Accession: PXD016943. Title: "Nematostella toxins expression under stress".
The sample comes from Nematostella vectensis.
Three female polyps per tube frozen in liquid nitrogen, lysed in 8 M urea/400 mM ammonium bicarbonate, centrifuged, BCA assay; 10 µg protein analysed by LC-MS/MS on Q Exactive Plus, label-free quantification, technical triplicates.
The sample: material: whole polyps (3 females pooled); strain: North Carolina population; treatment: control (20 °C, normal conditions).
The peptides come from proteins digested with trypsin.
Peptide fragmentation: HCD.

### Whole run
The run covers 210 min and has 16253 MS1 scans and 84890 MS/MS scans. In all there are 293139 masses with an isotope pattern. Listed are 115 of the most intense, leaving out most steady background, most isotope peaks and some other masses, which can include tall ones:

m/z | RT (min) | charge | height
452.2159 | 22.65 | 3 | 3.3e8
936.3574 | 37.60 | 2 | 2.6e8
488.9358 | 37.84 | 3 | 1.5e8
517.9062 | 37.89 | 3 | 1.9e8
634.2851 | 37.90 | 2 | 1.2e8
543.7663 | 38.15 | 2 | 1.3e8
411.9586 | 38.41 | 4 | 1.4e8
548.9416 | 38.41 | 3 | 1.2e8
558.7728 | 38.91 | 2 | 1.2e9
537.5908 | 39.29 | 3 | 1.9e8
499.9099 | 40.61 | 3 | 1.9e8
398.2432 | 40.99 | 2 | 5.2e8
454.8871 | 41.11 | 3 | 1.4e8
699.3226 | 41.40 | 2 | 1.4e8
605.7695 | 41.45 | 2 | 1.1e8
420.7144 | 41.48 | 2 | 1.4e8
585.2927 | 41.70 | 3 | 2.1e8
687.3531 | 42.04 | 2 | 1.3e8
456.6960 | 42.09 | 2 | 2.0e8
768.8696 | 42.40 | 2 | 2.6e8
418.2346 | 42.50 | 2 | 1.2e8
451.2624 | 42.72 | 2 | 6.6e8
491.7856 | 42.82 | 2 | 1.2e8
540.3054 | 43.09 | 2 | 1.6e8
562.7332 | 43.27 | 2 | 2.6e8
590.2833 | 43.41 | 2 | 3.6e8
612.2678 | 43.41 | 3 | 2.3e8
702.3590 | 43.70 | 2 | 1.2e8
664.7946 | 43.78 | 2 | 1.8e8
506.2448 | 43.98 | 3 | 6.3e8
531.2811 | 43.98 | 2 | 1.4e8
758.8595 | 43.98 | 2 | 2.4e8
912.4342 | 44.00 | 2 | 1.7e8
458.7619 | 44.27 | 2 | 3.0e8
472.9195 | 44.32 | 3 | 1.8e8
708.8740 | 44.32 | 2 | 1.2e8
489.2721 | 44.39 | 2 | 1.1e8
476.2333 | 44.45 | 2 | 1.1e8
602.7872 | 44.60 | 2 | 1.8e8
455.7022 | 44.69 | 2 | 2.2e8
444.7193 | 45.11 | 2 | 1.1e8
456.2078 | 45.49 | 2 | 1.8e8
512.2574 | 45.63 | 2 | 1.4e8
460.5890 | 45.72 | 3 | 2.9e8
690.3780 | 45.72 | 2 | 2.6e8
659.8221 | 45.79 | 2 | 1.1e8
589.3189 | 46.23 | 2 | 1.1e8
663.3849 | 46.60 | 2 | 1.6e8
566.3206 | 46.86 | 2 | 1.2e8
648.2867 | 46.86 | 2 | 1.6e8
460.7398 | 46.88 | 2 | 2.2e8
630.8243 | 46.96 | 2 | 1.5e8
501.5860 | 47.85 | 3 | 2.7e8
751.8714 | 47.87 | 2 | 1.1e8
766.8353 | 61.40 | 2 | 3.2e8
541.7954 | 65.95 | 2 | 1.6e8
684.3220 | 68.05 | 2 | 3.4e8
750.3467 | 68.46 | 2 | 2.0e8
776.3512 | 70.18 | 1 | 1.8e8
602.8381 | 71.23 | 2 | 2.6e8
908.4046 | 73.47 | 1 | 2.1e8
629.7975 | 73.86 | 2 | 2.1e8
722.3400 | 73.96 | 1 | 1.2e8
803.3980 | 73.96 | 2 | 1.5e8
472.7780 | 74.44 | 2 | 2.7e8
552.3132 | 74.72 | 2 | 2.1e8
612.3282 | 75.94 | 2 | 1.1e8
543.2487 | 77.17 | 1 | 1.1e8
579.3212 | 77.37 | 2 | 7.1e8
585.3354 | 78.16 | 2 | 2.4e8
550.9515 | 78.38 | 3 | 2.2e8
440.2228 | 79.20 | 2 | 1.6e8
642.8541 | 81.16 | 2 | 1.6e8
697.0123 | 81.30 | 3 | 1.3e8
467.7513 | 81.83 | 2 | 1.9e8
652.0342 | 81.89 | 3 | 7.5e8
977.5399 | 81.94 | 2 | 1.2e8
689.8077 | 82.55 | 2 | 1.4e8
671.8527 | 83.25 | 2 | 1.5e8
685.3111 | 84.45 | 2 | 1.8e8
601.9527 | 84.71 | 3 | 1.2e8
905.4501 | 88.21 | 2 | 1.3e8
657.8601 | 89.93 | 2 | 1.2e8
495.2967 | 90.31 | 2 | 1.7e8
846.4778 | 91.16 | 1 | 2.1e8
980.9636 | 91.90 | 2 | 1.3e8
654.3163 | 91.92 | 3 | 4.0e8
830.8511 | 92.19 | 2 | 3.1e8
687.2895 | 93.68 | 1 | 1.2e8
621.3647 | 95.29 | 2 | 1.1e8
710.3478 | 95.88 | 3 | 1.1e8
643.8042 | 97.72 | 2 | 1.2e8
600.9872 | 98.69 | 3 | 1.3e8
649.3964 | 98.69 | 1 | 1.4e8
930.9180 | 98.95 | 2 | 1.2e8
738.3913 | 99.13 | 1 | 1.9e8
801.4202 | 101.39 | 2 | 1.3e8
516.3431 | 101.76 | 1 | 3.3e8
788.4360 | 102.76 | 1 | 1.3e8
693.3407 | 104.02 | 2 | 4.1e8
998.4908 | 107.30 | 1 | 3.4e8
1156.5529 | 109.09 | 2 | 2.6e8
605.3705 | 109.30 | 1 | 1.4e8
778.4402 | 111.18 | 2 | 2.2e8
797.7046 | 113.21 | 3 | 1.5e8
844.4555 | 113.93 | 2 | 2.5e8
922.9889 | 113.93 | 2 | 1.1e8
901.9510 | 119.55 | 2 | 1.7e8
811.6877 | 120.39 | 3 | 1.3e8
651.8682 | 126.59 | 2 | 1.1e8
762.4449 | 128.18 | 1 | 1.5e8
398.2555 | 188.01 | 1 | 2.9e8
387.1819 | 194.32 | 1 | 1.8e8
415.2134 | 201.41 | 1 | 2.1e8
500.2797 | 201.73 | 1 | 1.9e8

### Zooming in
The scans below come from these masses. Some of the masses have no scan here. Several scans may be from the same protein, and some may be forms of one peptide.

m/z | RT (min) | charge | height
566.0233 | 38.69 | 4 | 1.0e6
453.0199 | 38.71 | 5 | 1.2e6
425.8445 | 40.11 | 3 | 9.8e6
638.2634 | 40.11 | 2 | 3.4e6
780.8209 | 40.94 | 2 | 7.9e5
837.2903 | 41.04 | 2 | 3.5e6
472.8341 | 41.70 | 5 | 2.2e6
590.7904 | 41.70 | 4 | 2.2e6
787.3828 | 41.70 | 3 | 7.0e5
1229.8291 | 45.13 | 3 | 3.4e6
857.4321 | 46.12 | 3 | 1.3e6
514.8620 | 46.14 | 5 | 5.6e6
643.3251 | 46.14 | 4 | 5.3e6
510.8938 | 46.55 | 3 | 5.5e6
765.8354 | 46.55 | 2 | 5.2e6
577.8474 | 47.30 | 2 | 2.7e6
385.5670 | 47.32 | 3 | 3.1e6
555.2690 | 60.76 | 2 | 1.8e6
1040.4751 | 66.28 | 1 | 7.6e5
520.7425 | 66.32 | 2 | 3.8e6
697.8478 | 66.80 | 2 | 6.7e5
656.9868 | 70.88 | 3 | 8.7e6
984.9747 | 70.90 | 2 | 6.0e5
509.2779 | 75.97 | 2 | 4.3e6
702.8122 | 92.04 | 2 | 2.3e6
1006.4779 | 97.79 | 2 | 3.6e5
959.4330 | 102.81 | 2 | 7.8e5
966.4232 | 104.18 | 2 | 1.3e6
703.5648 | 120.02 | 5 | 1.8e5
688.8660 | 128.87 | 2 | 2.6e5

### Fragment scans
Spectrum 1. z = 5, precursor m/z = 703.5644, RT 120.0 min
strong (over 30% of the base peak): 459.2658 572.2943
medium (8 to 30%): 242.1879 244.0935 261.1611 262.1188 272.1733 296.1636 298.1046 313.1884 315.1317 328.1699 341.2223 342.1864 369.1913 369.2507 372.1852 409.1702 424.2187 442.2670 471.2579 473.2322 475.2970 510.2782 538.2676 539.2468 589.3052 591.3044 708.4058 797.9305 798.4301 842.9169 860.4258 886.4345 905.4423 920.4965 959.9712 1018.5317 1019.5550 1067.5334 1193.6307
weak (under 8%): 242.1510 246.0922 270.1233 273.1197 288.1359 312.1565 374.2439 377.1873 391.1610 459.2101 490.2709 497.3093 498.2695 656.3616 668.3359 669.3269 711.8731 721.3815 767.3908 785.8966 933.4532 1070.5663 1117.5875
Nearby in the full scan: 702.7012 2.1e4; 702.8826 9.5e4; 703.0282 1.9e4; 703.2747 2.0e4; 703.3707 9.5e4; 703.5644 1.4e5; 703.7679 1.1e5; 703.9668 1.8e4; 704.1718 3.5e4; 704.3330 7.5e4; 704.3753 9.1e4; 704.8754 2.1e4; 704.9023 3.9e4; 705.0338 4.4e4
Suggested sequence: LKPEQLADLKNNTEFSDEELQEWYKGFLK isolated at M+1
Confidence: highly likely
Alternatives: n/a
Annotation:
m/z 591.3044: y9-NH3^2+
m/z 242.1879: b2
m/z 886.4345: y14^2+
m/z 798.4301: b14^2+ 13C
m/z 959.9712: y15^2+
m/z 797.9305: b14^2+
m/z 842.9169: y13^2+
m/z 656.3616: y10^2+
m/z 1070.5663: y8
m/z 711.8731: y11-H2O^2+

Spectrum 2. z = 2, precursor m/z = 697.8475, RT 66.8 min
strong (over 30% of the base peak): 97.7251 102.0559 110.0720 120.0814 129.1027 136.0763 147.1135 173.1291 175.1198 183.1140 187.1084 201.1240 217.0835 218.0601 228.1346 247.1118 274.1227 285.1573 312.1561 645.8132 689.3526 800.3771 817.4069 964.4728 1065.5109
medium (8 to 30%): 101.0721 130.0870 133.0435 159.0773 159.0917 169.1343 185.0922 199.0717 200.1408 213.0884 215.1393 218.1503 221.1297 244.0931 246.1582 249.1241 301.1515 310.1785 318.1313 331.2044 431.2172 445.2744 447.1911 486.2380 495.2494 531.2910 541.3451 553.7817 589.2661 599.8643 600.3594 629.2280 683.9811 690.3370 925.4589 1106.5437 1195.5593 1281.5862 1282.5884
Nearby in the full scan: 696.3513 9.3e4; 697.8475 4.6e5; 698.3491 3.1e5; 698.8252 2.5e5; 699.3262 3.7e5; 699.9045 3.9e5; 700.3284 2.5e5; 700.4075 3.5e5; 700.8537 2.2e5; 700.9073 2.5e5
Suggested sequence: LSETFQDENLAK
Confidence: almost certain
Alternatives: n/a
Annotation:
m/z 120.0814: imm. F
m/z 817.4069: y7
m/z 201.1240: b2
m/z 129.1027: y1-H2O
m/z 689.3526: y6
m/z 964.4728: y8
m/z 228.1346: internal NL
m/z 102.0559: imm. E
m/z 1065.5109: y9
m/z 173.1291: a2
m/z 183.1140: b2-H2O
m/z 800.3771: y7-NH3
m/z 312.1561: b3-H2O
m/z 217.0835: internal SE
m/z 147.1135: y1
m/z 218.1503: y2
m/z 221.1297: internal TF-CO
m/z 130.0870: y1-NH3
m/z 1282.5884: y11 13C
m/z 101.0721: imm. Q
m/z 1281.5862: y11
m/z 445.2744: y4
m/z 431.2172: b4
m/z 244.0931: internal QD
m/z 249.1241: internal TF
m/z 200.1408: y2-H2O
m/z 199.0717: internal SE-H2O
m/z 589.2661: y10-NH3^2+
m/z 318.1313: internal SET

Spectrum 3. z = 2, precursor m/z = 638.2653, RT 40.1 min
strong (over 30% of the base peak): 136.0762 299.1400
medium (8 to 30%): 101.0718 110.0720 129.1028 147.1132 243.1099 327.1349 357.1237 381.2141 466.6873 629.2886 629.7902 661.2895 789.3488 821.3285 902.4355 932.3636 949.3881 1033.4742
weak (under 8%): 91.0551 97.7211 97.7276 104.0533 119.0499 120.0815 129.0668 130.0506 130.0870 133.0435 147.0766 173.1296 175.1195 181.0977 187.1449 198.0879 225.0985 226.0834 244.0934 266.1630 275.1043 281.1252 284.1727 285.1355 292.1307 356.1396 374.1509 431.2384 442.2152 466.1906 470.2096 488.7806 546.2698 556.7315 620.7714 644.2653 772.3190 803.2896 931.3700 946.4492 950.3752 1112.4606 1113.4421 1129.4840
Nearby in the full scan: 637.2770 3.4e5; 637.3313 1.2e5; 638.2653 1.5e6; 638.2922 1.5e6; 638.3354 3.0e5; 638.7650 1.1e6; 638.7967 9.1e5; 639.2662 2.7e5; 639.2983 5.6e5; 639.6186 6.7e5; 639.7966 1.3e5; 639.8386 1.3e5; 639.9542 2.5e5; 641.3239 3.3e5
Suggested sequence: YYQC(cam)DDFHK
Confidence: almost certain
Alternatives: n/a
Annotation:
m/z 136.0762: imm. Y
m/z 299.1400: a2
m/z 101.0718: imm. Q
m/z 821.3285: y6
m/z 129.1028: y1-H2O
m/z 932.3636: y7-NH3
m/z 466.6873: y7-NH3^2+
m/z 949.3881: y7
m/z 110.0720: imm. H
m/z 147.1132: y1
m/z 327.1349: b2
m/z 284.1727: y2
m/z 546.2698: y4
m/z 1112.4606: y8
m/z 431.2384: y3
m/z 266.1630: y2-H2O
m/z 466.1906: y7-H2O^2+
m/z 130.0870: y1-NH3
m/z 931.3700: y7-H2O
m/z 292.1307: internal YQ
m/z 556.7315: y8^2+
m/z 644.2653: y5-NH3
m/z 120.0815: imm. F
m/z 133.0435: imm. C(cam)
m/z 285.1355: internal FH

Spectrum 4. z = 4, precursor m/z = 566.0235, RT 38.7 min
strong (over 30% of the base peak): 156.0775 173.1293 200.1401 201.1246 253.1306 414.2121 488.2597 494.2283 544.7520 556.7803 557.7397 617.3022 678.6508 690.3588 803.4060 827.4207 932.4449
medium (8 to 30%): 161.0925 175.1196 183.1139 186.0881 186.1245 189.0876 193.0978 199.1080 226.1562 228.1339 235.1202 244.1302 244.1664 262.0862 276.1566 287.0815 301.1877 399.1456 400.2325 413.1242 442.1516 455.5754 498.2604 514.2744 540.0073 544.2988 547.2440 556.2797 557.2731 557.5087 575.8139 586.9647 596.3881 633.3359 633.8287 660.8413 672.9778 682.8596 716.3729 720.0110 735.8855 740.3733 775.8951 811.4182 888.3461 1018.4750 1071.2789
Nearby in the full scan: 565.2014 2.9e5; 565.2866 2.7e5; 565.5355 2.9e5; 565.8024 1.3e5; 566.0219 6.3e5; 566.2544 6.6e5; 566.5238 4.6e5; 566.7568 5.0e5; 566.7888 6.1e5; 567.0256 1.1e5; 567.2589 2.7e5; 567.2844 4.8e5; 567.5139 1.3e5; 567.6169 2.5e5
Suggested sequence: NIC(cam)DHAADVDC(cam)DRKPLKPH
Confidence: almost certain
Alternatives: n/a
Annotation:
m/z 200.1401: a2
m/z 253.1306: y2
m/z 678.6508: y17^3+
m/z 156.0775: y1
m/z 235.1202: y2-H2O
m/z 633.3359: y10^2+
m/z 811.4182: y14^2+
m/z 575.8139: y9^2+
m/z 228.1339: b2
m/z 775.8951: y13^2+
m/z 586.9647: y15^3+
m/z 740.3733: y12^2+
m/z 400.2325: internal DRK
m/z 682.8596: y11^2+
m/z 413.1242: internal C(cam)DH
m/z 455.5754: y11^3+

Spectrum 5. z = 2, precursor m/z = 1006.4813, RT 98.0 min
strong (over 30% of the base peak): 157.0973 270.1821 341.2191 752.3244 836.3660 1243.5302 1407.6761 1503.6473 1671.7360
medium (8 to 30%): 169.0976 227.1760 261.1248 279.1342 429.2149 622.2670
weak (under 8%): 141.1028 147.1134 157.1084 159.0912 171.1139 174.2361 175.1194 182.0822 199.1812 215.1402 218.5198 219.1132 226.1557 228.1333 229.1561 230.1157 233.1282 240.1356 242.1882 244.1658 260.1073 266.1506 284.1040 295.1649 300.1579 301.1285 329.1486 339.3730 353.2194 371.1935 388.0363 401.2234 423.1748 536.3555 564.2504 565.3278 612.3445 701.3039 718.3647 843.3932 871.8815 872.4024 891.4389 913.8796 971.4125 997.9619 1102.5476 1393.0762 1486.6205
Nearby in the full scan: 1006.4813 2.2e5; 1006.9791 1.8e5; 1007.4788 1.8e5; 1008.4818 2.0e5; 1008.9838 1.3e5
Suggested sequence: (carb)-LLAPAPYPGC(cam)DLHC(cam)QEK
Confidence: highly likely
Alternatives: n/a
Annotation:
m/z 270.1821: b2
m/z 1243.5302: y10
m/z 752.3244: y12^2+
m/z 341.2191: b3
m/z 1671.7360: y14
m/z 836.3660: y14^2+
m/z 157.0973: b1
m/z 1503.6473: y12
m/z 622.2670: y10^2+
m/z 169.0976: internal AP
m/z 429.2149: internal PAPY
m/z 261.1248: internal PY
m/z 233.1282: internal PY-CO
m/z 701.3039: y5
m/z 242.1882: a2
m/z 564.2504: y4
m/z 871.8815: y15^2+
m/z 997.9619: parent-NH3^2+
m/z 353.2194: internal LAPA
m/z 147.1134: y1
m/z 141.1028: internal AP-CO
m/z 266.1506: internal PAP
m/z 240.1356: internal APA
m/z 1486.6205: y12-NH3

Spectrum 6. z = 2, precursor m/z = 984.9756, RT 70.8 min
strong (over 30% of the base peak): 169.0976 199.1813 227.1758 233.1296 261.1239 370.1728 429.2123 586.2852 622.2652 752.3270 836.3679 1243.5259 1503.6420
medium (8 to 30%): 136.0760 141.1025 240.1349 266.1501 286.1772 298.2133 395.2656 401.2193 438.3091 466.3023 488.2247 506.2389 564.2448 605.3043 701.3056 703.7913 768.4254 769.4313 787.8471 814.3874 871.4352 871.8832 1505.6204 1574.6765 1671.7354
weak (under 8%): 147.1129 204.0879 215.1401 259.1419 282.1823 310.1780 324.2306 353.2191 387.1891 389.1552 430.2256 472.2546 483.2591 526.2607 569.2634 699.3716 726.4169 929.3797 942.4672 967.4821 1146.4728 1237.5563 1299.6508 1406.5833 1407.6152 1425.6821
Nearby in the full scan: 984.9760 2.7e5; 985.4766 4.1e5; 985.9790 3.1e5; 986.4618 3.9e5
Against scan 5, the neutral mass is about 43.01 Da lighter. Recurring here: scan 5's y5, y10, y10^2+, y12, y12^2+, y14, y14^2+ and y15^2+. Moved by the same mass: that scan's b2 to 227.1758, b3 to 298.2133.
Suggested sequence: LLAPAPYPGC(cam)DLHC(cam)QEK
Confidence: almost certain
Alternatives: n/a
Annotation:
m/z 1243.5259: y10
m/z 1503.6420: y12
m/z 227.1758: b2
m/z 622.2652: y10^2+
m/z 836.3679: y14^2+
m/z 752.3270: y12^2+
m/z 169.0976: internal AP
m/z 261.1239: internal PY
m/z 233.1296: internal PY-CO
m/z 199.1813: a2
m/z 429.2123: internal PAPY
m/z 1671.7354: y14
m/z 298.2133: b3
m/z 240.1349: internal APA
m/z 871.8832: y15^2+
m/z 141.1025: internal AP-CO
m/z 701.3056: y5
m/z 438.3091: a5
m/z 814.3874: y6
m/z 466.3023: b5
m/z 787.8471: y13^2+
m/z 395.2656: b4
m/z 564.2448: y4
m/z 266.1501: internal PAP
m/z 1574.6765: y13
m/z 136.0760: imm. Y
m/z 703.7913: y11^2+
m/z 353.2191: internal LAPA
m/z 1146.4728: y9
m/z 1406.5833: y11
m/z 147.1129: y1
m/z 726.4169: b7
m/z 282.1823: internal LAP
m/z 387.1891: y3-NH3

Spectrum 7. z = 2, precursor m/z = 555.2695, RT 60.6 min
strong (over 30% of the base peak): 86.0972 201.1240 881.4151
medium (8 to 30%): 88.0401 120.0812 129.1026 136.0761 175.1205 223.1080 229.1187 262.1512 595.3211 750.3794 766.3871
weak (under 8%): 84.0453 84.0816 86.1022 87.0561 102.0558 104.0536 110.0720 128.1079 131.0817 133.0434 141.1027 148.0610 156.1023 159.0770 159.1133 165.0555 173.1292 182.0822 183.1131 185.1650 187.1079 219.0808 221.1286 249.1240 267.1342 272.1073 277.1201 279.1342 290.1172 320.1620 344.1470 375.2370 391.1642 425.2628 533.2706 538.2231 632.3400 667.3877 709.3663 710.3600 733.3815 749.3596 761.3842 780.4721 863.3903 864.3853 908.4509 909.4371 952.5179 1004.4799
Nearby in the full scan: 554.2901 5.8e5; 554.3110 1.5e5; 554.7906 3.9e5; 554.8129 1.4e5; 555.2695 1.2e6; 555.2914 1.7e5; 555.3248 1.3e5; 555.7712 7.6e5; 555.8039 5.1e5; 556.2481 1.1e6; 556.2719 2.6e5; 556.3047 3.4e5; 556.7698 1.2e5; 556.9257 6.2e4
Suggested sequence: DLDGNGYISR
Confidence: almost certain
Alternatives: n/a
Annotation:
m/z 201.1240: a2
m/z 86.0972: imm. L/I
m/z 881.4151: y8
m/z 766.3871: y7
m/z 229.1187: b2
m/z 595.3211: y5
m/z 136.0761: imm. Y
m/z 262.1512: y2
m/z 88.0401: a1
m/z 175.1205: y1
m/z 709.3663: y6
m/z 375.2370: y3
m/z 864.3853: y8-NH3
m/z 344.1470: b3
m/z 87.0561: imm. N
m/z 749.3596: y7-NH3

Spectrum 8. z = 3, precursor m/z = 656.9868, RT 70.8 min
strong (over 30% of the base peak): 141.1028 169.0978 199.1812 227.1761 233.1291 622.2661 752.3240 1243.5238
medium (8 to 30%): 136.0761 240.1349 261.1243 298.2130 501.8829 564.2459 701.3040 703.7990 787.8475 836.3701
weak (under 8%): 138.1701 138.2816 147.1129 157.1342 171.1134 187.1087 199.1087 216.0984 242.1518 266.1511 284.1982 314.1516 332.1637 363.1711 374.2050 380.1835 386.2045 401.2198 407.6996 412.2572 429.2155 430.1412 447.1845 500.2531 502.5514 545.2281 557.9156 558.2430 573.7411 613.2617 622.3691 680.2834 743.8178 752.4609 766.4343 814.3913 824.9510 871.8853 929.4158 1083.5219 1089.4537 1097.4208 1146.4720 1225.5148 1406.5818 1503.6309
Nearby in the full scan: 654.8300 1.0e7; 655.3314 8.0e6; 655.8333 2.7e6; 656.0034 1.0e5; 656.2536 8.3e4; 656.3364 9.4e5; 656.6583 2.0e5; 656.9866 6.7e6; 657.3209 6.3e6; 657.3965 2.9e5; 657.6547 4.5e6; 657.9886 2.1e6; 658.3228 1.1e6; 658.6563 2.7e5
The same neutral mass as scan 6, in a different charge state and at about the same time. The peaks in common include scan 6's y10^2+, y11, y11^2+, y12, y12^2+, y13^2+, y14^2+ and y15^2+.
Suggested sequence: LLAPAPYPGC(cam)DLHC(cam)QEK
Confidence: almost certain
Alternatives: n/a
Annotation:
m/z 227.1761: b2
m/z 622.2661: y10^2+
m/z 199.1812: a2
m/z 169.0978: internal AP
m/z 233.1291: internal PY-CO
m/z 1243.5238: y10
m/z 752.3240: y12^2+
m/z 141.1028: internal AP-CO
m/z 261.1243: internal PY
m/z 298.2130: b3
m/z 836.3701: y14^2+
m/z 240.1349: internal APA
m/z 136.0761: imm. Y
m/z 787.8475: y13^2+
m/z 703.7990: y11^2+
m/z 564.2459: y4
m/z 701.3040: y5
m/z 429.2155: internal PAPY
m/z 1146.4720: y9
m/z 814.3913: y6
m/z 871.8853: y15^2+
m/z 266.1511: internal PAP
m/z 613.2617: y10-H2O^2+
m/z 1503.6309: y12
m/z 929.4158: y7
m/z 680.2834: internal PGC(cam)DLH
m/z 430.1412: internal PGC(cam)D
m/z 407.6996: y6^2+
m/z 332.1637: internal APY
m/z 1089.4537: y8
m/z 1406.5818: y11
m/z 557.9156: y14^3+
m/z 386.2045: y3-H2O
m/z 147.1129: y1
m/z 545.2281: y8^2+
m/z 1225.5148: y10-H2O
m/z 743.8178: y12-NH3^2+
m/z 573.7411: y9^2+

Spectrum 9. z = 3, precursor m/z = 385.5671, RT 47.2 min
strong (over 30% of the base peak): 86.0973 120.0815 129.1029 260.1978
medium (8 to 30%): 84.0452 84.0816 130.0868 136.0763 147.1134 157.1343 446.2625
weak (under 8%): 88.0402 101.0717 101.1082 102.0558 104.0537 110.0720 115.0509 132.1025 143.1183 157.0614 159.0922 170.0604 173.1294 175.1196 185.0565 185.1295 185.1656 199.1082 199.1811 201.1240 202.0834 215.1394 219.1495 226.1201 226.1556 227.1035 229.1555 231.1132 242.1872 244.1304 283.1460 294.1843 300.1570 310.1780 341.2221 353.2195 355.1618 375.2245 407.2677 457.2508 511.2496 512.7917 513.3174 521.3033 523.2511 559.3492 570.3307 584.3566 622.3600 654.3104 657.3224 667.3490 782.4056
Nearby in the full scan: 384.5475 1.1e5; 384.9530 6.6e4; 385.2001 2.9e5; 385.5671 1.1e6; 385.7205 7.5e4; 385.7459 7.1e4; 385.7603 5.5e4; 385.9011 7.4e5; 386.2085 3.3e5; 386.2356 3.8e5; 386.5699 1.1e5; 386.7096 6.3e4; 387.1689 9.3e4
Suggested sequence: LKPEQLADLK
Confidence: almost certain
Alternatives: n/a
Annotation:
m/z 86.0973: imm. L/I
m/z 129.1029: y1-H2O
m/z 260.1978: y2
m/z 84.0816: imm. K-NH3
m/z 147.1134: y1
m/z 130.0868: y1-NH3
m/z 84.0452: imm. E-H2O
m/z 446.2625: y4
m/z 102.0558: imm. E
m/z 242.1872: b2
m/z 355.1618: internal PEQ
m/z 559.3492: y5
m/z 375.2245: y3
m/z 101.0717: imm. Q
m/z 300.1570: internal LAD
m/z 512.7917: y9-NH3^2+
m/z 457.2508: y8^2+
m/z 88.0402: imm. D
m/z 101.1082: imm. K
m/z 521.3033: y9^2+
m/z 654.3104: internal PEQLAD

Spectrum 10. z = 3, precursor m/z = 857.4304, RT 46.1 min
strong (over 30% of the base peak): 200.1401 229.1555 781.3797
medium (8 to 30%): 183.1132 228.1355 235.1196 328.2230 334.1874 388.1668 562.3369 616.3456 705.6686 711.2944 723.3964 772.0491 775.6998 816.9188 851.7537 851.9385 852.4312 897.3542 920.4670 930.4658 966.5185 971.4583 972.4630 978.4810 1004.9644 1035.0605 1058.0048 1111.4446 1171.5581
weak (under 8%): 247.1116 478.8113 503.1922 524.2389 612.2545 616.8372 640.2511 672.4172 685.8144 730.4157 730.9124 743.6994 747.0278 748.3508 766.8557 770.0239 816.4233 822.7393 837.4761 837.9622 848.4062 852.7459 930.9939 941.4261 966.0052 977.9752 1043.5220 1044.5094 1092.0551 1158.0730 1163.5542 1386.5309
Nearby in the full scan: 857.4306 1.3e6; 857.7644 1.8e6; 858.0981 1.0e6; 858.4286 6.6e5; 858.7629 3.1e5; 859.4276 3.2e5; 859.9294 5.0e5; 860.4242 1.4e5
Relative to scan 4, the neutral mass is about 309.20 Da heavier. Recurring here: scan 4's b2. Shifted by that mass, divided by the ion's charge: that scan's y2 to 562.3369 (y5 here), y9^2+ to 730.4157 (y12^2+ here), y11^2+ to 837.4761 (y14^2+ here), y14^2+ to 966.0052 (y17^2+ here).
Suggested sequence: NIC(cam)DHAADVDC(cam)DRKPLKPHVPL
Confidence: almost certain
Alternatives: n/a
Annotation:
m/z 229.1555: y2
m/z 200.1401: a2
m/z 235.1196: internal PH
m/z 1171.5581: b20^2+
m/z 228.1355: b2
m/z 851.7537: parent-NH3^3+
m/z 897.3542: b8
m/z 562.3369: y5
m/z 1004.9644: b17^2+
m/z 1111.4446: b10
m/z 711.2944: b6
m/z 388.1668: b3
m/z 334.1874: internal PHV
m/z 328.2230: y3
m/z 1163.5542: y20-NH3^2+
m/z 640.2511: b5
m/z 672.4172: internal PLKPHV
m/z 1092.0551: y19^2+
m/z 966.0052: y17^2+
m/z 730.9124: y12^2+ 13C
m/z 730.4157: y12^2+
m/z 503.1922: b4
m/z 1044.5094: b18-H2O^2+
m/z 1386.5309: b12
m/z 612.2545: a5
m/z 837.4761: y14^2+

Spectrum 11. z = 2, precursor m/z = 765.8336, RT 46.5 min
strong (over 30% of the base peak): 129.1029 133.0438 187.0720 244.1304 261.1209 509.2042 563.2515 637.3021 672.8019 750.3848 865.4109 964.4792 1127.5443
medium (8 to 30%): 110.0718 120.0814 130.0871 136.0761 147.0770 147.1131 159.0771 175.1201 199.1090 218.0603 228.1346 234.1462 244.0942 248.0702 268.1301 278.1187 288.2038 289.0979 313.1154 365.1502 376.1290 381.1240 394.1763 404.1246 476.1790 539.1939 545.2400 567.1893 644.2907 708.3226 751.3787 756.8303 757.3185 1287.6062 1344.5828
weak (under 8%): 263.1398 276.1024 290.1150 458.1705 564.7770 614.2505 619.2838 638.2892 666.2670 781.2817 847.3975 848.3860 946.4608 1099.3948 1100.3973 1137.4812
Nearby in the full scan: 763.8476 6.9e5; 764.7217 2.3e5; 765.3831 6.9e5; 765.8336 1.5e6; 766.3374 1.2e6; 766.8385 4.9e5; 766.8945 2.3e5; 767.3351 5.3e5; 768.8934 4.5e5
Suggested sequence: DAGC(cam)YVDLKDC(cam)SK
Confidence: almost certain
Alternatives: n/a
Annotation:
m/z 865.4109: y7
m/z 1127.5443: y9
m/z 964.4792: y8
m/z 244.1304: internal KD
m/z 129.1029: y1-H2O
m/z 672.8019: y11^2+
m/z 509.2042: y4
m/z 750.3848: y6
m/z 187.0720: b2
m/z 637.3021: y5
m/z 133.0438: imm. C(cam)
m/z 394.1763: y3
m/z 404.1246: b4
m/z 159.0771: a2
m/z 136.0761: imm. Y
m/z 244.0942: b3
m/z 147.1131: y1
m/z 708.3226: y12^2+
m/z 234.1462: y2
m/z 376.1290: a4
m/z 218.0603: internal GC(cam)
m/z 644.2907: y10^2+
m/z 130.0871: y1-NH3
m/z 381.1240: internal GC(cam)Y
m/z 567.1893: b5
m/z 248.0702: internal C(cam)S
m/z 539.1939: a5
m/z 757.3185: parent-NH3^2+
m/z 289.0979: internal AGC(cam)
m/z 756.8303: parent-H2O^2+
m/z 847.3975: y7-H2O
m/z 848.3860: y7-NH3
m/z 1137.4812: b10
m/z 263.1398: internal YV
m/z 781.2817: b7
m/z 946.4608: y8-H2O
m/z 619.2838: y5-H2O

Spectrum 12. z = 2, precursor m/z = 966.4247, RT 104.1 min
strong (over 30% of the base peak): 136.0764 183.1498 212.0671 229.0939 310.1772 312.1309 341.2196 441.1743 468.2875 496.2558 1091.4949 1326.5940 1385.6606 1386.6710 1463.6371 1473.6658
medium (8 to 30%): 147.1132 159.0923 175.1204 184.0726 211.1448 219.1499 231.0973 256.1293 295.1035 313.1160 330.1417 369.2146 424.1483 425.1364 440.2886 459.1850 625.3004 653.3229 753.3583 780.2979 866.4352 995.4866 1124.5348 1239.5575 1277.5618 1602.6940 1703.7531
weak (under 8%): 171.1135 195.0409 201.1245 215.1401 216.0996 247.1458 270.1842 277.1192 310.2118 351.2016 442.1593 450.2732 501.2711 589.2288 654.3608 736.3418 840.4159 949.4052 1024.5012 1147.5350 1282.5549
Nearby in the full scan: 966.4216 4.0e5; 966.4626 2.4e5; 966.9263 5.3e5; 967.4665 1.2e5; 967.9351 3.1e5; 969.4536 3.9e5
Suggested sequence: NNTEFSDEELQEWYK
Confidence: almost certain
Alternatives: n/a
Annotation:
m/z 229.0939: b2
m/z 1473.6658: y11
m/z 1326.5940: y10
m/z 212.0671: b2-NH3
m/z 312.1309: b3-H2O
m/z 310.1772: y2
m/z 441.1743: b4-H2O
m/z 496.2558: y3
m/z 136.0764: imm. Y
m/z 330.1417: b3
m/z 625.3004: y4
m/z 1239.5575: y9
m/z 1602.6940: y12
m/z 753.3583: y5
m/z 1703.7531: y13
m/z 147.1132: y1
m/z 1124.5348: y8
m/z 459.1850: b4
m/z 866.4352: y6
m/z 995.4866: y7
m/z 313.1160: b3-NH3
m/z 159.0923: imm. W
m/z 231.0973: internal TE
m/z 216.0996: internal NT
m/z 442.1593: b4-NH3
m/z 589.2288: b5-NH3
m/z 277.1192: internal EF

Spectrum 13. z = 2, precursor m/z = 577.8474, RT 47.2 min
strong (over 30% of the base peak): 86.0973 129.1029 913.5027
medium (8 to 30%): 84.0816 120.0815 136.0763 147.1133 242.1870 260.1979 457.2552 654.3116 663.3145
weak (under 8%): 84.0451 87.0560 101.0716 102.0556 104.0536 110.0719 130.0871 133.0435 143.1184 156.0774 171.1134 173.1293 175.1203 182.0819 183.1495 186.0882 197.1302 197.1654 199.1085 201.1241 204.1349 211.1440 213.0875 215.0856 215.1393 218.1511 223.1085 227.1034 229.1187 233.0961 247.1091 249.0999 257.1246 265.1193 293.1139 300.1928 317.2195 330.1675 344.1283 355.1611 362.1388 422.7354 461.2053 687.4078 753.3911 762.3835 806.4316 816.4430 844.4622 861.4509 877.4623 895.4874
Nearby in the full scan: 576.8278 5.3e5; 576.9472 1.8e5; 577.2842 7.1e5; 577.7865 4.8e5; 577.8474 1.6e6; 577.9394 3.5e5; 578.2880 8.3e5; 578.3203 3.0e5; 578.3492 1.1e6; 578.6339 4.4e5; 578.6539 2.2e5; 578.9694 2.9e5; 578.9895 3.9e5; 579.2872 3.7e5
The same neutral mass as scan 9, in a different charge state and at about the same time. The peaks in common include that scan's b2, y1, y2 and y8^2+.
Suggested sequence: LKPEQLADLK
Confidence: almost certain
Alternatives: n/a
Annotation:
m/z 129.1029: y1-H2O
m/z 913.5027: y8
m/z 86.0973: imm. L/I
m/z 84.0816: imm. K-NH3
m/z 260.1979: y2
m/z 242.1870: b2
m/z 457.2552: y8^2+
m/z 147.1133: y1
m/z 654.3116: internal PEQLAD
m/z 84.0451: imm. E-H2O
m/z 130.0871: y1-NH3
m/z 102.0556: imm. E
m/z 355.1611: internal PEQ
m/z 101.0716: imm. Q
m/z 895.4874: b8
m/z 816.4430: y7
m/z 687.4078: y6

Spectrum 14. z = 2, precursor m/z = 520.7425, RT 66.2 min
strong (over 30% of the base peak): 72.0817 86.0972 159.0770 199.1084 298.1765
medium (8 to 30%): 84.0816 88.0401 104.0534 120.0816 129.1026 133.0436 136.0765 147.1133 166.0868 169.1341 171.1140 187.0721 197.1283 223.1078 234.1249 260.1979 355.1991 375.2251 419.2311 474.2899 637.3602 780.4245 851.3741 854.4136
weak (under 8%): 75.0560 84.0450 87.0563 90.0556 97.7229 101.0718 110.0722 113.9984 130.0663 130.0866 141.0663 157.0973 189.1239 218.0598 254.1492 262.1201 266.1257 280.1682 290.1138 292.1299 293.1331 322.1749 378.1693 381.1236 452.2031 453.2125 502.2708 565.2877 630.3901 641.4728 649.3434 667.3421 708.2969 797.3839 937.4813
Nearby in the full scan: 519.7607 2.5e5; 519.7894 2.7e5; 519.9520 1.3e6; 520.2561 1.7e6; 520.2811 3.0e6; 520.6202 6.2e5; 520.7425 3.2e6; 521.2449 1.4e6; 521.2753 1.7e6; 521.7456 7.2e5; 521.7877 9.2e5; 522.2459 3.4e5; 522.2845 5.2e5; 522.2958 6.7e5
Relative to scan 11, the neutral mass is about 490.18 Da lighter. Recurring here: that scan's b2 and y1. Moved by the same mass: scan 11's y6 to 260.1979 (y2 here), y7 to 375.2251 (y3 here), y8 to 474.2899 (y4 here), y9 to 637.3602 (y5 here).
Suggested sequence: DAGC(cam)YVDLK
Confidence: almost certain
Alternatives: n/a
Annotation:
m/z 72.0817: imm. V
m/z 159.0770: a2
m/z 86.0972: imm. L/I
m/z 187.0721: b2
m/z 854.4136: y7
m/z 147.1133: y1
m/z 260.1979: y2
m/z 637.3602: y5
m/z 129.1026: y1-H2O
m/z 88.0401: a1
m/z 136.0765: imm. Y
m/z 375.2251: y3
m/z 84.0816: imm. K-NH3
m/z 474.2899: y4
m/z 133.0436: imm. C(cam)
m/z 130.0866: y1-NH3
m/z 381.1236: internal GC(cam)Y
m/z 378.1693: internal YVD
m/z 797.3839: y6
m/z 218.0598: internal GC(cam)

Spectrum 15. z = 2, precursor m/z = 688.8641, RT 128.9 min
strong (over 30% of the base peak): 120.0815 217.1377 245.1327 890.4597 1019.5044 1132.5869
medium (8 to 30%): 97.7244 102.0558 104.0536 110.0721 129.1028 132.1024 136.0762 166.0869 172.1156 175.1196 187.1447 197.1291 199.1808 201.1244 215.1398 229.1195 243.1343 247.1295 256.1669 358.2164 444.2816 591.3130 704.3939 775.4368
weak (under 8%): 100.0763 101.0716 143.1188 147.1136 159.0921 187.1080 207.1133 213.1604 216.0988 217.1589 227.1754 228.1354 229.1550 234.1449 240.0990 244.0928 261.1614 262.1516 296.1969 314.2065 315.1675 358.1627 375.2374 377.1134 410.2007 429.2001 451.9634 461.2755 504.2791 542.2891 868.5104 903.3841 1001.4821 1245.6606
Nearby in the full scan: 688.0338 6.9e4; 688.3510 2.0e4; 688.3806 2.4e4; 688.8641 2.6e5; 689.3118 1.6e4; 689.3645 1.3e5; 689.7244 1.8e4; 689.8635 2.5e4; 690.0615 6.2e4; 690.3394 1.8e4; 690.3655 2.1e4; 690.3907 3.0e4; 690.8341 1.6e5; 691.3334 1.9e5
Suggested sequence: MLLEDALSELSR
Confidence: almost certain
Alternatives: n/a
Annotation:
m/z 217.1377: a2
m/z 245.1327: b2
m/z 1019.5044: y9
m/z 1132.5869: y10
m/z 890.4597: y8
m/z 591.3130: y5
m/z 104.0536: imm. M
m/z 775.4368: y7
m/z 243.1343: internal LE
m/z 704.3939: y6
m/z 215.1398: internal LE-CO
m/z 201.1244: internal LS
m/z 358.2164: b3
m/z 199.1808: internal LL-CO
m/z 175.1196: y1
m/z 102.0558: imm. E
m/z 262.1516: y2
m/z 227.1754: internal LL
m/z 358.1627: internal LED
m/z 504.2791: y4
m/z 375.2374: y3
m/z 429.2001: internal LEDA

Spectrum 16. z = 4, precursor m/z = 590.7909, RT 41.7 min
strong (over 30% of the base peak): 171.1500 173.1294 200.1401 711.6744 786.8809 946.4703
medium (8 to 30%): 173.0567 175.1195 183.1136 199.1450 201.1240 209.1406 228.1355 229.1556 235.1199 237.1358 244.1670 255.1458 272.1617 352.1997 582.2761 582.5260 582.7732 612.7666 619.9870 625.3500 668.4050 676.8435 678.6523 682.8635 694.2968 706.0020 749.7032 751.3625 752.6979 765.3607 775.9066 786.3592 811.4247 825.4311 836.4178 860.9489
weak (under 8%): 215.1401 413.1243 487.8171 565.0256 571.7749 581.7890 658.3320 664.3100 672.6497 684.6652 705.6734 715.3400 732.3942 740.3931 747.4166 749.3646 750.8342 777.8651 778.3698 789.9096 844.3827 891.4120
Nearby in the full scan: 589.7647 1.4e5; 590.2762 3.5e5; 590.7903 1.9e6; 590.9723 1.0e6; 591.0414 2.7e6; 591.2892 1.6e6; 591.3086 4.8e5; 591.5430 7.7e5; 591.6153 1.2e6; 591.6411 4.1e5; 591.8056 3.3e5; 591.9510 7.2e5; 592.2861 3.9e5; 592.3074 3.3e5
Against scan 4, this peptide measures about 99.07 Da heavier. Recurring here: that scan's b2. Moved by the same mass, divided by the ion's charge: scan 4's y1 to 255.1458 (y2 here), y2 to 352.1997 (y3 here), y9^2+ to 625.3500 (y10^2+ here), y10^2+ to 682.8635 (y11^2+ here), y11^2+ to 732.3942 (y12^2+ here).
Suggested sequence: NIC(cam)DHAADVDC(cam)DRKPLKPHV
Confidence: almost certain
Alternatives: n/a
Annotation:
m/z 200.1401: a2
m/z 711.6744: y18^3+
m/z 352.1997: y3
m/z 237.1358: y2-H2O
m/z 682.8635: y11^2+
m/z 228.1355: b2
m/z 825.4311: y14^2+
m/z 860.9489: y15^2+
m/z 625.3500: y10^2+
m/z 749.7032: y19^3+ 13C
m/z 619.9870: y16^3+
m/z 255.1458: y2
m/z 789.9096: y13^2+
m/z 658.3320: y17^3+
m/z 732.3942: y12^2+
m/z 487.8171: y8^2+
m/z 413.1243: internal C(cam)DH
m/z 749.3646: y19^3+

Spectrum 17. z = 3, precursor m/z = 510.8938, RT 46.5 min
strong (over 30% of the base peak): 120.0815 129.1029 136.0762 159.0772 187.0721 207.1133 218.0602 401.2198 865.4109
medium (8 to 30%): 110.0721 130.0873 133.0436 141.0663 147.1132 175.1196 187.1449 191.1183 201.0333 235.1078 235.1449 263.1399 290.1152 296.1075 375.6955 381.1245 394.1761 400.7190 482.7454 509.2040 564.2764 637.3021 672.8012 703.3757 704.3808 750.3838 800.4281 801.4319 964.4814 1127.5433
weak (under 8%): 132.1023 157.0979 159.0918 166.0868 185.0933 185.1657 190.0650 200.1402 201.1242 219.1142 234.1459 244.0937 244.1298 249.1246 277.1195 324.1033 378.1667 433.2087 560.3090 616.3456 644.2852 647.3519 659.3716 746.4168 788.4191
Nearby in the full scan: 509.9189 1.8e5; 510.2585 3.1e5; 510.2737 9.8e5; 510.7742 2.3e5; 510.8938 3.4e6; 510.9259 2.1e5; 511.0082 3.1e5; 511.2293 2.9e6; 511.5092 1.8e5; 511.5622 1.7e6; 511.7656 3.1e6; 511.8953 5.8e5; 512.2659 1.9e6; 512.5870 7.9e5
Same neutral mass as scan 11, in a different charge state and at about the same time. The peaks in common include scan 11's y4, y5, y6, y7, y8, y9, y10^2+ and y11^2+.
Suggested sequence: DAGC(cam)YVDLKDC(cam)SK
Confidence: almost certain
Alternatives: n/a
Annotation:
m/z 159.0772: a2
m/z 136.0762: imm. Y
m/z 129.1029: y1-H2O
m/z 187.0721: b2
m/z 865.4109: y7
m/z 218.0602: internal GC(cam)
m/z 964.4814: y8
m/z 509.2040: y4
m/z 672.8012: y11^2+
m/z 235.1449: internal YV-CO
m/z 750.3838: y6
m/z 381.1245: internal GC(cam)Y
m/z 637.3021: y5
m/z 564.2764: y9^2+
m/z 296.1075: internal C(cam)Y-CO
m/z 375.6955: y6^2+
m/z 1127.5433: y9
m/z 147.1132: y1
m/z 394.1761: y3
m/z 263.1399: internal YV
m/z 133.0436: imm. C(cam)
m/z 130.0873: y1-NH3
m/z 482.7454: y8^2+
m/z 433.2087: y7^2+
m/z 644.2852: y10^2+
m/z 378.1667: internal YVD
m/z 234.1459: y2
m/z 244.0937: b3
m/z 190.0650: internal GC(cam)-CO
m/z 324.1033: internal C(cam)Y
m/z 244.1298: internal KD

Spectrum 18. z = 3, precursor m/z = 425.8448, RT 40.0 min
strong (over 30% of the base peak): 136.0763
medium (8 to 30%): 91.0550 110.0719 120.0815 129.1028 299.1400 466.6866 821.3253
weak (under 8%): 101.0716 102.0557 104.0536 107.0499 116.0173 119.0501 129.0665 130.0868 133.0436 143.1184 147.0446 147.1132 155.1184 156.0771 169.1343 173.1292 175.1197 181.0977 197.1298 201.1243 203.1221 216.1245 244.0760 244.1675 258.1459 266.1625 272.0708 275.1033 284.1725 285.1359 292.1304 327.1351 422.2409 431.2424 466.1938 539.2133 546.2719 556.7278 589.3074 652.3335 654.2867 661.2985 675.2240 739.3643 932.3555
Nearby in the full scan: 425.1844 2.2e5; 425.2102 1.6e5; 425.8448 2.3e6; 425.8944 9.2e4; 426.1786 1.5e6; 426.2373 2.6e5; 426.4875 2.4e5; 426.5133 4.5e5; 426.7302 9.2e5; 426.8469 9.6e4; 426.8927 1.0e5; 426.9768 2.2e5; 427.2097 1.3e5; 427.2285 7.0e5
Same neutral mass as scan 3, at another charge and at about the same time. Shared peaks include scan 3's b2, y1, y2, y3, y4, y6 and y8^2+.
Suggested sequence: YYQC(cam)DDFHK
Confidence: almost certain
Alternatives: n/a
Annotation:
m/z 136.0763: imm. Y
m/z 110.0719: imm. H
m/z 129.1028: y1-H2O
m/z 299.1400: a2
m/z 120.0815: imm. F
m/z 821.3253: y6
m/z 466.6866: y7-NH3^2+
m/z 147.1132: y1
m/z 130.0868: y1-NH3
m/z 284.1725: y2
m/z 292.1304: internal YQ
m/z 101.0716: imm. Q
m/z 466.1938: y7-H2O^2+
m/z 431.2424: y3
m/z 266.1625: y2-H2O
m/z 661.2985: y5
m/z 133.0436: imm. C(cam)
m/z 285.1359: internal FH
m/z 546.2719: y4
m/z 932.3555: y7-NH3
m/z 556.7278: y8^2+
m/z 327.1351: b2
m/z 216.1245: y3^2+

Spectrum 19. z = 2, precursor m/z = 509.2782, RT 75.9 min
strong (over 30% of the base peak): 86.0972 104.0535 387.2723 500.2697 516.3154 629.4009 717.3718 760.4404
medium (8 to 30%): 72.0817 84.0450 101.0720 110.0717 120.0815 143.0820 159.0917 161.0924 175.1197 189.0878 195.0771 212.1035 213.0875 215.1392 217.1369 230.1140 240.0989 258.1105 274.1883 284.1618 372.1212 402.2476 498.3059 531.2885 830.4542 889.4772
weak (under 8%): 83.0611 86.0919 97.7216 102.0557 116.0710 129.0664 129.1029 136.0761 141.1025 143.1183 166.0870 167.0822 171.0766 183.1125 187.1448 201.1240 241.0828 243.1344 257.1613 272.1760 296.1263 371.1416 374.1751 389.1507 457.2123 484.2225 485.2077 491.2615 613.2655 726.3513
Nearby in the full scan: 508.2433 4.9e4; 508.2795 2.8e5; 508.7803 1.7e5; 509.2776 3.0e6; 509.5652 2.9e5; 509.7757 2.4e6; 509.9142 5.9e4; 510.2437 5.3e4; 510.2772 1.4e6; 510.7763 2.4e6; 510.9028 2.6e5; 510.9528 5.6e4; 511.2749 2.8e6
Suggested sequence: QEMLEIVR
Confidence: almost certain
Alternatives: n/a
Annotation:
m/z 86.0972: imm. L/I
m/z 500.2697: parent-H2O^2+
m/z 516.3154: y4
m/z 760.4404: y6
m/z 104.0535: imm. M
m/z 629.4009: y5
m/z 387.2723: y3
m/z 175.1197: y1
m/z 240.0989: b2-H2O
m/z 72.0817: imm. V
m/z 230.1140: a2
m/z 372.1212: b3-NH3
m/z 274.1883: y2
m/z 84.0450: imm. E-H2O
m/z 258.1105: b2
m/z 101.0720: a1
m/z 215.1392: internal LE-CO
m/z 498.3059: y4-H2O
m/z 889.4772: y7
m/z 241.0828: b2-NH3
m/z 257.1613: y2-NH3
m/z 613.2655: b5-H2O
m/z 243.1344: internal LE
m/z 374.1751: internal EML
m/z 726.3513: b6-H2O
m/z 485.2077: b4-NH3
m/z 389.1507: b3
m/z 102.0557: imm. E
m/z 484.2225: b4-H2O
m/z 371.1416: b3-H2O

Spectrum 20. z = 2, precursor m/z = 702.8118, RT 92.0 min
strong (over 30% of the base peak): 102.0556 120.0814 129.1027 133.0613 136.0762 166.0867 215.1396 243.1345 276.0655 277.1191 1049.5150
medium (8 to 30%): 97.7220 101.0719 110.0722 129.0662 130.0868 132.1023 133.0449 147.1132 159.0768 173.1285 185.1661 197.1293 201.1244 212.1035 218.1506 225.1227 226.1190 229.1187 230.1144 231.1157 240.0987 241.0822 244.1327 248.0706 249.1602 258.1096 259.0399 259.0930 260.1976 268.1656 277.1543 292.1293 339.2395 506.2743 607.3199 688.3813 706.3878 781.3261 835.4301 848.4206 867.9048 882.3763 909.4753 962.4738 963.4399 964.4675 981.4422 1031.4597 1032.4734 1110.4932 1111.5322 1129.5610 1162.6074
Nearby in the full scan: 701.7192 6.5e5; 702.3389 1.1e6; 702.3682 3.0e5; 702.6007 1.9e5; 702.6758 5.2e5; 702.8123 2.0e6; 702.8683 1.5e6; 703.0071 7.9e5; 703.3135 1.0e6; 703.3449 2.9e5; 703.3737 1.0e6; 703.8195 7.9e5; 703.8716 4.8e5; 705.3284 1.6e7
Suggested sequence: DC(cam)PTGHLTVEEF
Confidence: almost certain
Alternatives: n/a
Annotation:
m/z 120.0814: imm. F
m/z 166.0867: y1
m/z 277.1191: y2-H2O
m/z 276.0655: b2
m/z 102.0556: imm. E
m/z 110.0722: imm. H
m/z 1129.5610: y10
m/z 1110.4932: b10
m/z 248.0706: a2
m/z 133.0449: imm. C(cam)
m/z 1111.5322: y10-H2O
m/z 506.2743: internal PTGHL
m/z 963.4399: b9-H2O
m/z 607.3199: internal PTGHLT
m/z 981.4422: b9
m/z 781.3261: b7
m/z 882.3763: b8

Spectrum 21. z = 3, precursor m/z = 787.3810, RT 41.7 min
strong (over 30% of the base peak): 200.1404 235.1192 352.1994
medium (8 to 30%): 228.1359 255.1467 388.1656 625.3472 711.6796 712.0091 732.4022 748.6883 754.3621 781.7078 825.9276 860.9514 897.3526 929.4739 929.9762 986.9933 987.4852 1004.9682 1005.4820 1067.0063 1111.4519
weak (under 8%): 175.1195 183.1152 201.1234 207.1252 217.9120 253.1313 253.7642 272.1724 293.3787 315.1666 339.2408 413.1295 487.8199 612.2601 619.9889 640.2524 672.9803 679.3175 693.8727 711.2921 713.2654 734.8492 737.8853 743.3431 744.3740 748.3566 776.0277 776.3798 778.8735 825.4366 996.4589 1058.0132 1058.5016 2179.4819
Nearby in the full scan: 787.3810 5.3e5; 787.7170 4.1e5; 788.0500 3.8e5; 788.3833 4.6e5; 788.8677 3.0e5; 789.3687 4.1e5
The same neutral mass as scan 16, at another charge and at about the same time. Shared peaks include that scan's b2, y2, y3, y8^2+, y10^2+, y12^2+, y14^2+ and y15^2+.
Suggested sequence: NIC(cam)DHAADVDC(cam)DRKPLKPHV
Confidence: almost certain
Alternatives: n/a
Annotation:
m/z 200.1404: a2
m/z 352.1994: y3
m/z 235.1192: internal PH
m/z 255.1467: y2
m/z 228.1359: b2
m/z 1004.9682: b17^2+
m/z 781.7078: parent-NH3^3+
m/z 1067.0063: y18^2+
m/z 625.3472: y10^2+
m/z 860.9514: y15^2+
m/z 929.9762: y16^2+ 13C
m/z 897.3526: b8
m/z 388.1656: b3
m/z 732.4022: y12^2+
m/z 986.9933: y17^2+
m/z 1111.4519: b10
m/z 929.4739: y16^2+
m/z 640.2524: b5
m/z 711.2921: b6
m/z 825.4366: y14^2+
m/z 612.2601: a5
m/z 996.4589: b17-NH3^2+
m/z 207.1252: internal PH-CO
m/z 487.8199: y8^2+
m/z 1058.5016: y18-NH3^2+
m/z 1058.0132: y18-H2O^2+
m/z 339.2408: internal KPL

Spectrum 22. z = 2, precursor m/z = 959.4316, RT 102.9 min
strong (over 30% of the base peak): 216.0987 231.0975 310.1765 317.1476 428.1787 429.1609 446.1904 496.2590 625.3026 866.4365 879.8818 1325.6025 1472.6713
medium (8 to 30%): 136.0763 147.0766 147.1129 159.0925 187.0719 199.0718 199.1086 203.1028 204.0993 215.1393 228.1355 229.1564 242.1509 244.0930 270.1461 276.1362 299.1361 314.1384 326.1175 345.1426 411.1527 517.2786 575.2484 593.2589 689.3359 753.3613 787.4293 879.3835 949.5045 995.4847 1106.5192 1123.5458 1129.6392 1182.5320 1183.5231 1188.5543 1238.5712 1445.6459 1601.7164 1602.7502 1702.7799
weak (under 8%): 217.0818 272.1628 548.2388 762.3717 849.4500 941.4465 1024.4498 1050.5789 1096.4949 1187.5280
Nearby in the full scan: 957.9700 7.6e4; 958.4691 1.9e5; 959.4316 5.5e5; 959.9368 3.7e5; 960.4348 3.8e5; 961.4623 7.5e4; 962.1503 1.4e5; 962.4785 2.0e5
Suggested sequence: TNTEFSDQELQEWYK
Confidence: almost certain
Alternatives: n/a
Annotation:
m/z 216.0987: b2
m/z 1472.6713: y11
m/z 1325.6025: y10
m/z 310.1765: y2
m/z 429.1609: b4-NH3
m/z 496.2590: y3
m/z 317.1476: b3
m/z 231.0975: internal TE
m/z 866.4365: y6
m/z 625.3026: y4
m/z 428.1787: b4-H2O
m/z 446.1904: b4
m/z 136.0763: imm. Y
m/z 1238.5712: y9
m/z 147.1129: y1
m/z 299.1361: b3-H2O
m/z 995.4847: y7
m/z 1601.7164: y12
m/z 242.1509: internal LQ
m/z 1106.5192: y8-NH3
m/z 1123.5458: y8
m/z 345.1426: internal NTE
m/z 753.3613: y5
m/z 203.1028: internal TE-CO
m/z 159.0925: imm. W
m/z 1702.7799: y13
m/z 593.2589: b5
m/z 244.0930: internal DQ
m/z 575.2484: b5-H2O
m/z 199.0718: b2-NH3

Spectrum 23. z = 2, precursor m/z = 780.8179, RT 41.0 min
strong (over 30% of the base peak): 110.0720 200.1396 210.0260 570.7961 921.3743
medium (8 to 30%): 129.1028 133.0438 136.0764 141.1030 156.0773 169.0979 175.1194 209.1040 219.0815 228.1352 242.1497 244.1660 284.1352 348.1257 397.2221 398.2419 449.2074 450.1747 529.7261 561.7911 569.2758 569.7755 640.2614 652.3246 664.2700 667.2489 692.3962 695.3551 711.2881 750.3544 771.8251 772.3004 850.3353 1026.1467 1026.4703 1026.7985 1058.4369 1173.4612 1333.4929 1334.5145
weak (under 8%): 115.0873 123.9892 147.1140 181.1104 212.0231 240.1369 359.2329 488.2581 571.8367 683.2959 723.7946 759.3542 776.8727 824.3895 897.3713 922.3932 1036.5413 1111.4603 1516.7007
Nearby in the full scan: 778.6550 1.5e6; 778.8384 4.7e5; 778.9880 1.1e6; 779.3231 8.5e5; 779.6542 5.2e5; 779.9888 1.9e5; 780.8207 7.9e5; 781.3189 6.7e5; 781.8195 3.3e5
Relative to scan 21, this peptide measures about 799.50 Da lighter. Recurring here: scan 21's b2, b5, b6 and b10. Shifted by that mass, divided by the ion's charge: scan 21's y16^2+ to 529.7261 (y9^2+ here), y18^2+ to 667.2489 (y11^2+ here).
Suggested sequence: NIC(cam)DHAADVDC(cam)DR
Confidence: almost certain
Alternatives: n/a
Annotation:
m/z 200.1396: a2
m/z 110.0720: imm. H
m/z 921.3743: y8
m/z 175.1194: y1
m/z 850.3353: y7
m/z 1333.4929: y11
m/z 667.2489: y11^2+
m/z 228.1352: b2
m/z 664.2700: y5
m/z 772.3004: parent-NH3^2+
m/z 450.1747: y3
m/z 133.0438: imm. C(cam)
m/z 1058.4369: y9
m/z 1173.4612: y10
m/z 529.7261: y9^2+
m/z 711.2881: b6
m/z 640.2614: b5
m/z 683.2959: a6
m/z 1111.4603: b10
m/z 723.7946: y12^2+

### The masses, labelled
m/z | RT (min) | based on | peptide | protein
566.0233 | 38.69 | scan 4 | NIC(cam)DHAADVDC(cam)DRKPLKPH | Chitin-binding type-2 domain-containing protein (A7SN03)
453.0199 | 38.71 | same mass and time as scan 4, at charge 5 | NIC(cam)DHAADVDC(cam)DRKPLKPH | Chitin-binding type-2 domain-containing protein (A7SN03)
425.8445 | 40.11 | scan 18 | YYQC(cam)DDFHK | Chitin-binding type-2 domain-containing protein (A7SN03)
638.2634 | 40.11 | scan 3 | YYQC(cam)DDFHK | Chitin-binding type-2 domain-containing protein (A7SN03)
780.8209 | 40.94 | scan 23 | NIC(cam)DHAADVDC(cam)DR | Chitin-binding type-2 domain-containing protein (A7SN03)
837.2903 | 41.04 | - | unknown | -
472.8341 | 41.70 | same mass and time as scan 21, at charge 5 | NIC(cam)DHAADVDC(cam)DRKPLKPHV | Chitin-binding type-2 domain-containing protein (A7SN03)
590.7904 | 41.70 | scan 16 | NIC(cam)DHAADVDC(cam)DRKPLKPHV | Chitin-binding type-2 domain-containing protein (A7SN03)
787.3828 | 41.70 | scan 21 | NIC(cam)DHAADVDC(cam)DRKPLKPHV | Chitin-binding type-2 domain-containing protein (A7SN03)
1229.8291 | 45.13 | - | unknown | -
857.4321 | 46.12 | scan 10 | NIC(cam)DHAADVDC(cam)DRKPLKPHVPL | Chitin-binding type-2 domain-containing protein (A7SN03)
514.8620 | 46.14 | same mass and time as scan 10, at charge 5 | NIC(cam)DHAADVDC(cam)DRKPLKPHVPL | Chitin-binding type-2 domain-containing protein (A7SN03)
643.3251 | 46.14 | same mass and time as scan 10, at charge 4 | NIC(cam)DHAADVDC(cam)DRKPLKPHVPL | Chitin-binding type-2 domain-containing protein (A7SN03)
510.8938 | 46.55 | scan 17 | DAGC(cam)YVDLKDC(cam)SK | Chitin-binding type-2 domain-containing protein (A7SN03)
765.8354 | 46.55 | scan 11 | DAGC(cam)YVDLKDC(cam)SK | Chitin-binding type-2 domain-containing protein (A7SN03)
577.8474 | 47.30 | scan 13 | LKPEQLADLK | EF-hand domain-containing protein (A7RMB5)
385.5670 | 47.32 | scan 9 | LKPEQLADLK | EF-hand domain-containing protein (A7RMB5)
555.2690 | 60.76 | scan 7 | DLDGNGYISR | EF-hand domain-containing protein (A7RMB5)
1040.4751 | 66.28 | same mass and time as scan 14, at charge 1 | DAGC(cam)YVDLK | Chitin-binding type-2 domain-containing protein (A7SN03)
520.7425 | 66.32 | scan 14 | DAGC(cam)YVDLK | Chitin-binding type-2 domain-containing protein (A7SN03)
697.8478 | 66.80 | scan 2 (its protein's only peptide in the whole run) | LSETFQDENLAK | Hydroxymethylglutaryl-CoA synthase (A7SJQ1) (rests on one peptide)
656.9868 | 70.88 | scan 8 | LLAPAPYPGC(cam)DLHC(cam)QEK | Chitin-binding type-2 domain-containing protein (A7SN03)
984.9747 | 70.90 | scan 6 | LLAPAPYPGC(cam)DLHC(cam)QEK | Chitin-binding type-2 domain-containing protein (A7SN03)
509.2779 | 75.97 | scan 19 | QEMLEIVR | EF-hand domain-containing protein (A7RMB5)
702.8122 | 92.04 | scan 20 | DC(cam)PTGHLTVEEF | EF-hand domain-containing protein (A7RMB5)
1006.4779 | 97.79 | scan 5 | (carb)-LLAPAPYPGC(cam)DLHC(cam)QEK | Chitin-binding type-2 domain-containing protein (A7SN03)
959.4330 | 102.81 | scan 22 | TNTEFSDQELQEWYK | a variant or close relative of EF-hand domain-containing protein (A7RMB5)
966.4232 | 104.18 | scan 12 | NNTEFSDEELQEWYK | EF-hand domain-containing protein (A7RMB5)
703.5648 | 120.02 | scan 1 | LKPEQLADLKNNTEFSDEELQEWYKGFLK isolated at M+1 | EF-hand domain-containing protein (A7RMB5)
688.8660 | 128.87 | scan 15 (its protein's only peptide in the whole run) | MLLEDALSELSR | Death domain-containing protein (A7RN40) (rests on one peptide)

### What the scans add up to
- Scans 1, 7, 9, 12, 13, 19, 20 and 22: 7 peptides of EF-hand domain-containing protein (NEMVEDRAFT_v1g86632, A7RMB5) or of its close relatives.
- Scans 3, 4, 5, 6, 8, 10, 11, 14, 16, 17, 18, 21 and 23: 8 peptides of Chitin-binding type-2 domain-containing protein (NEMVEDRAFT_v1g214762, A7SN03). These scans cover residues 148-169 and 186-223 of its 446 residues.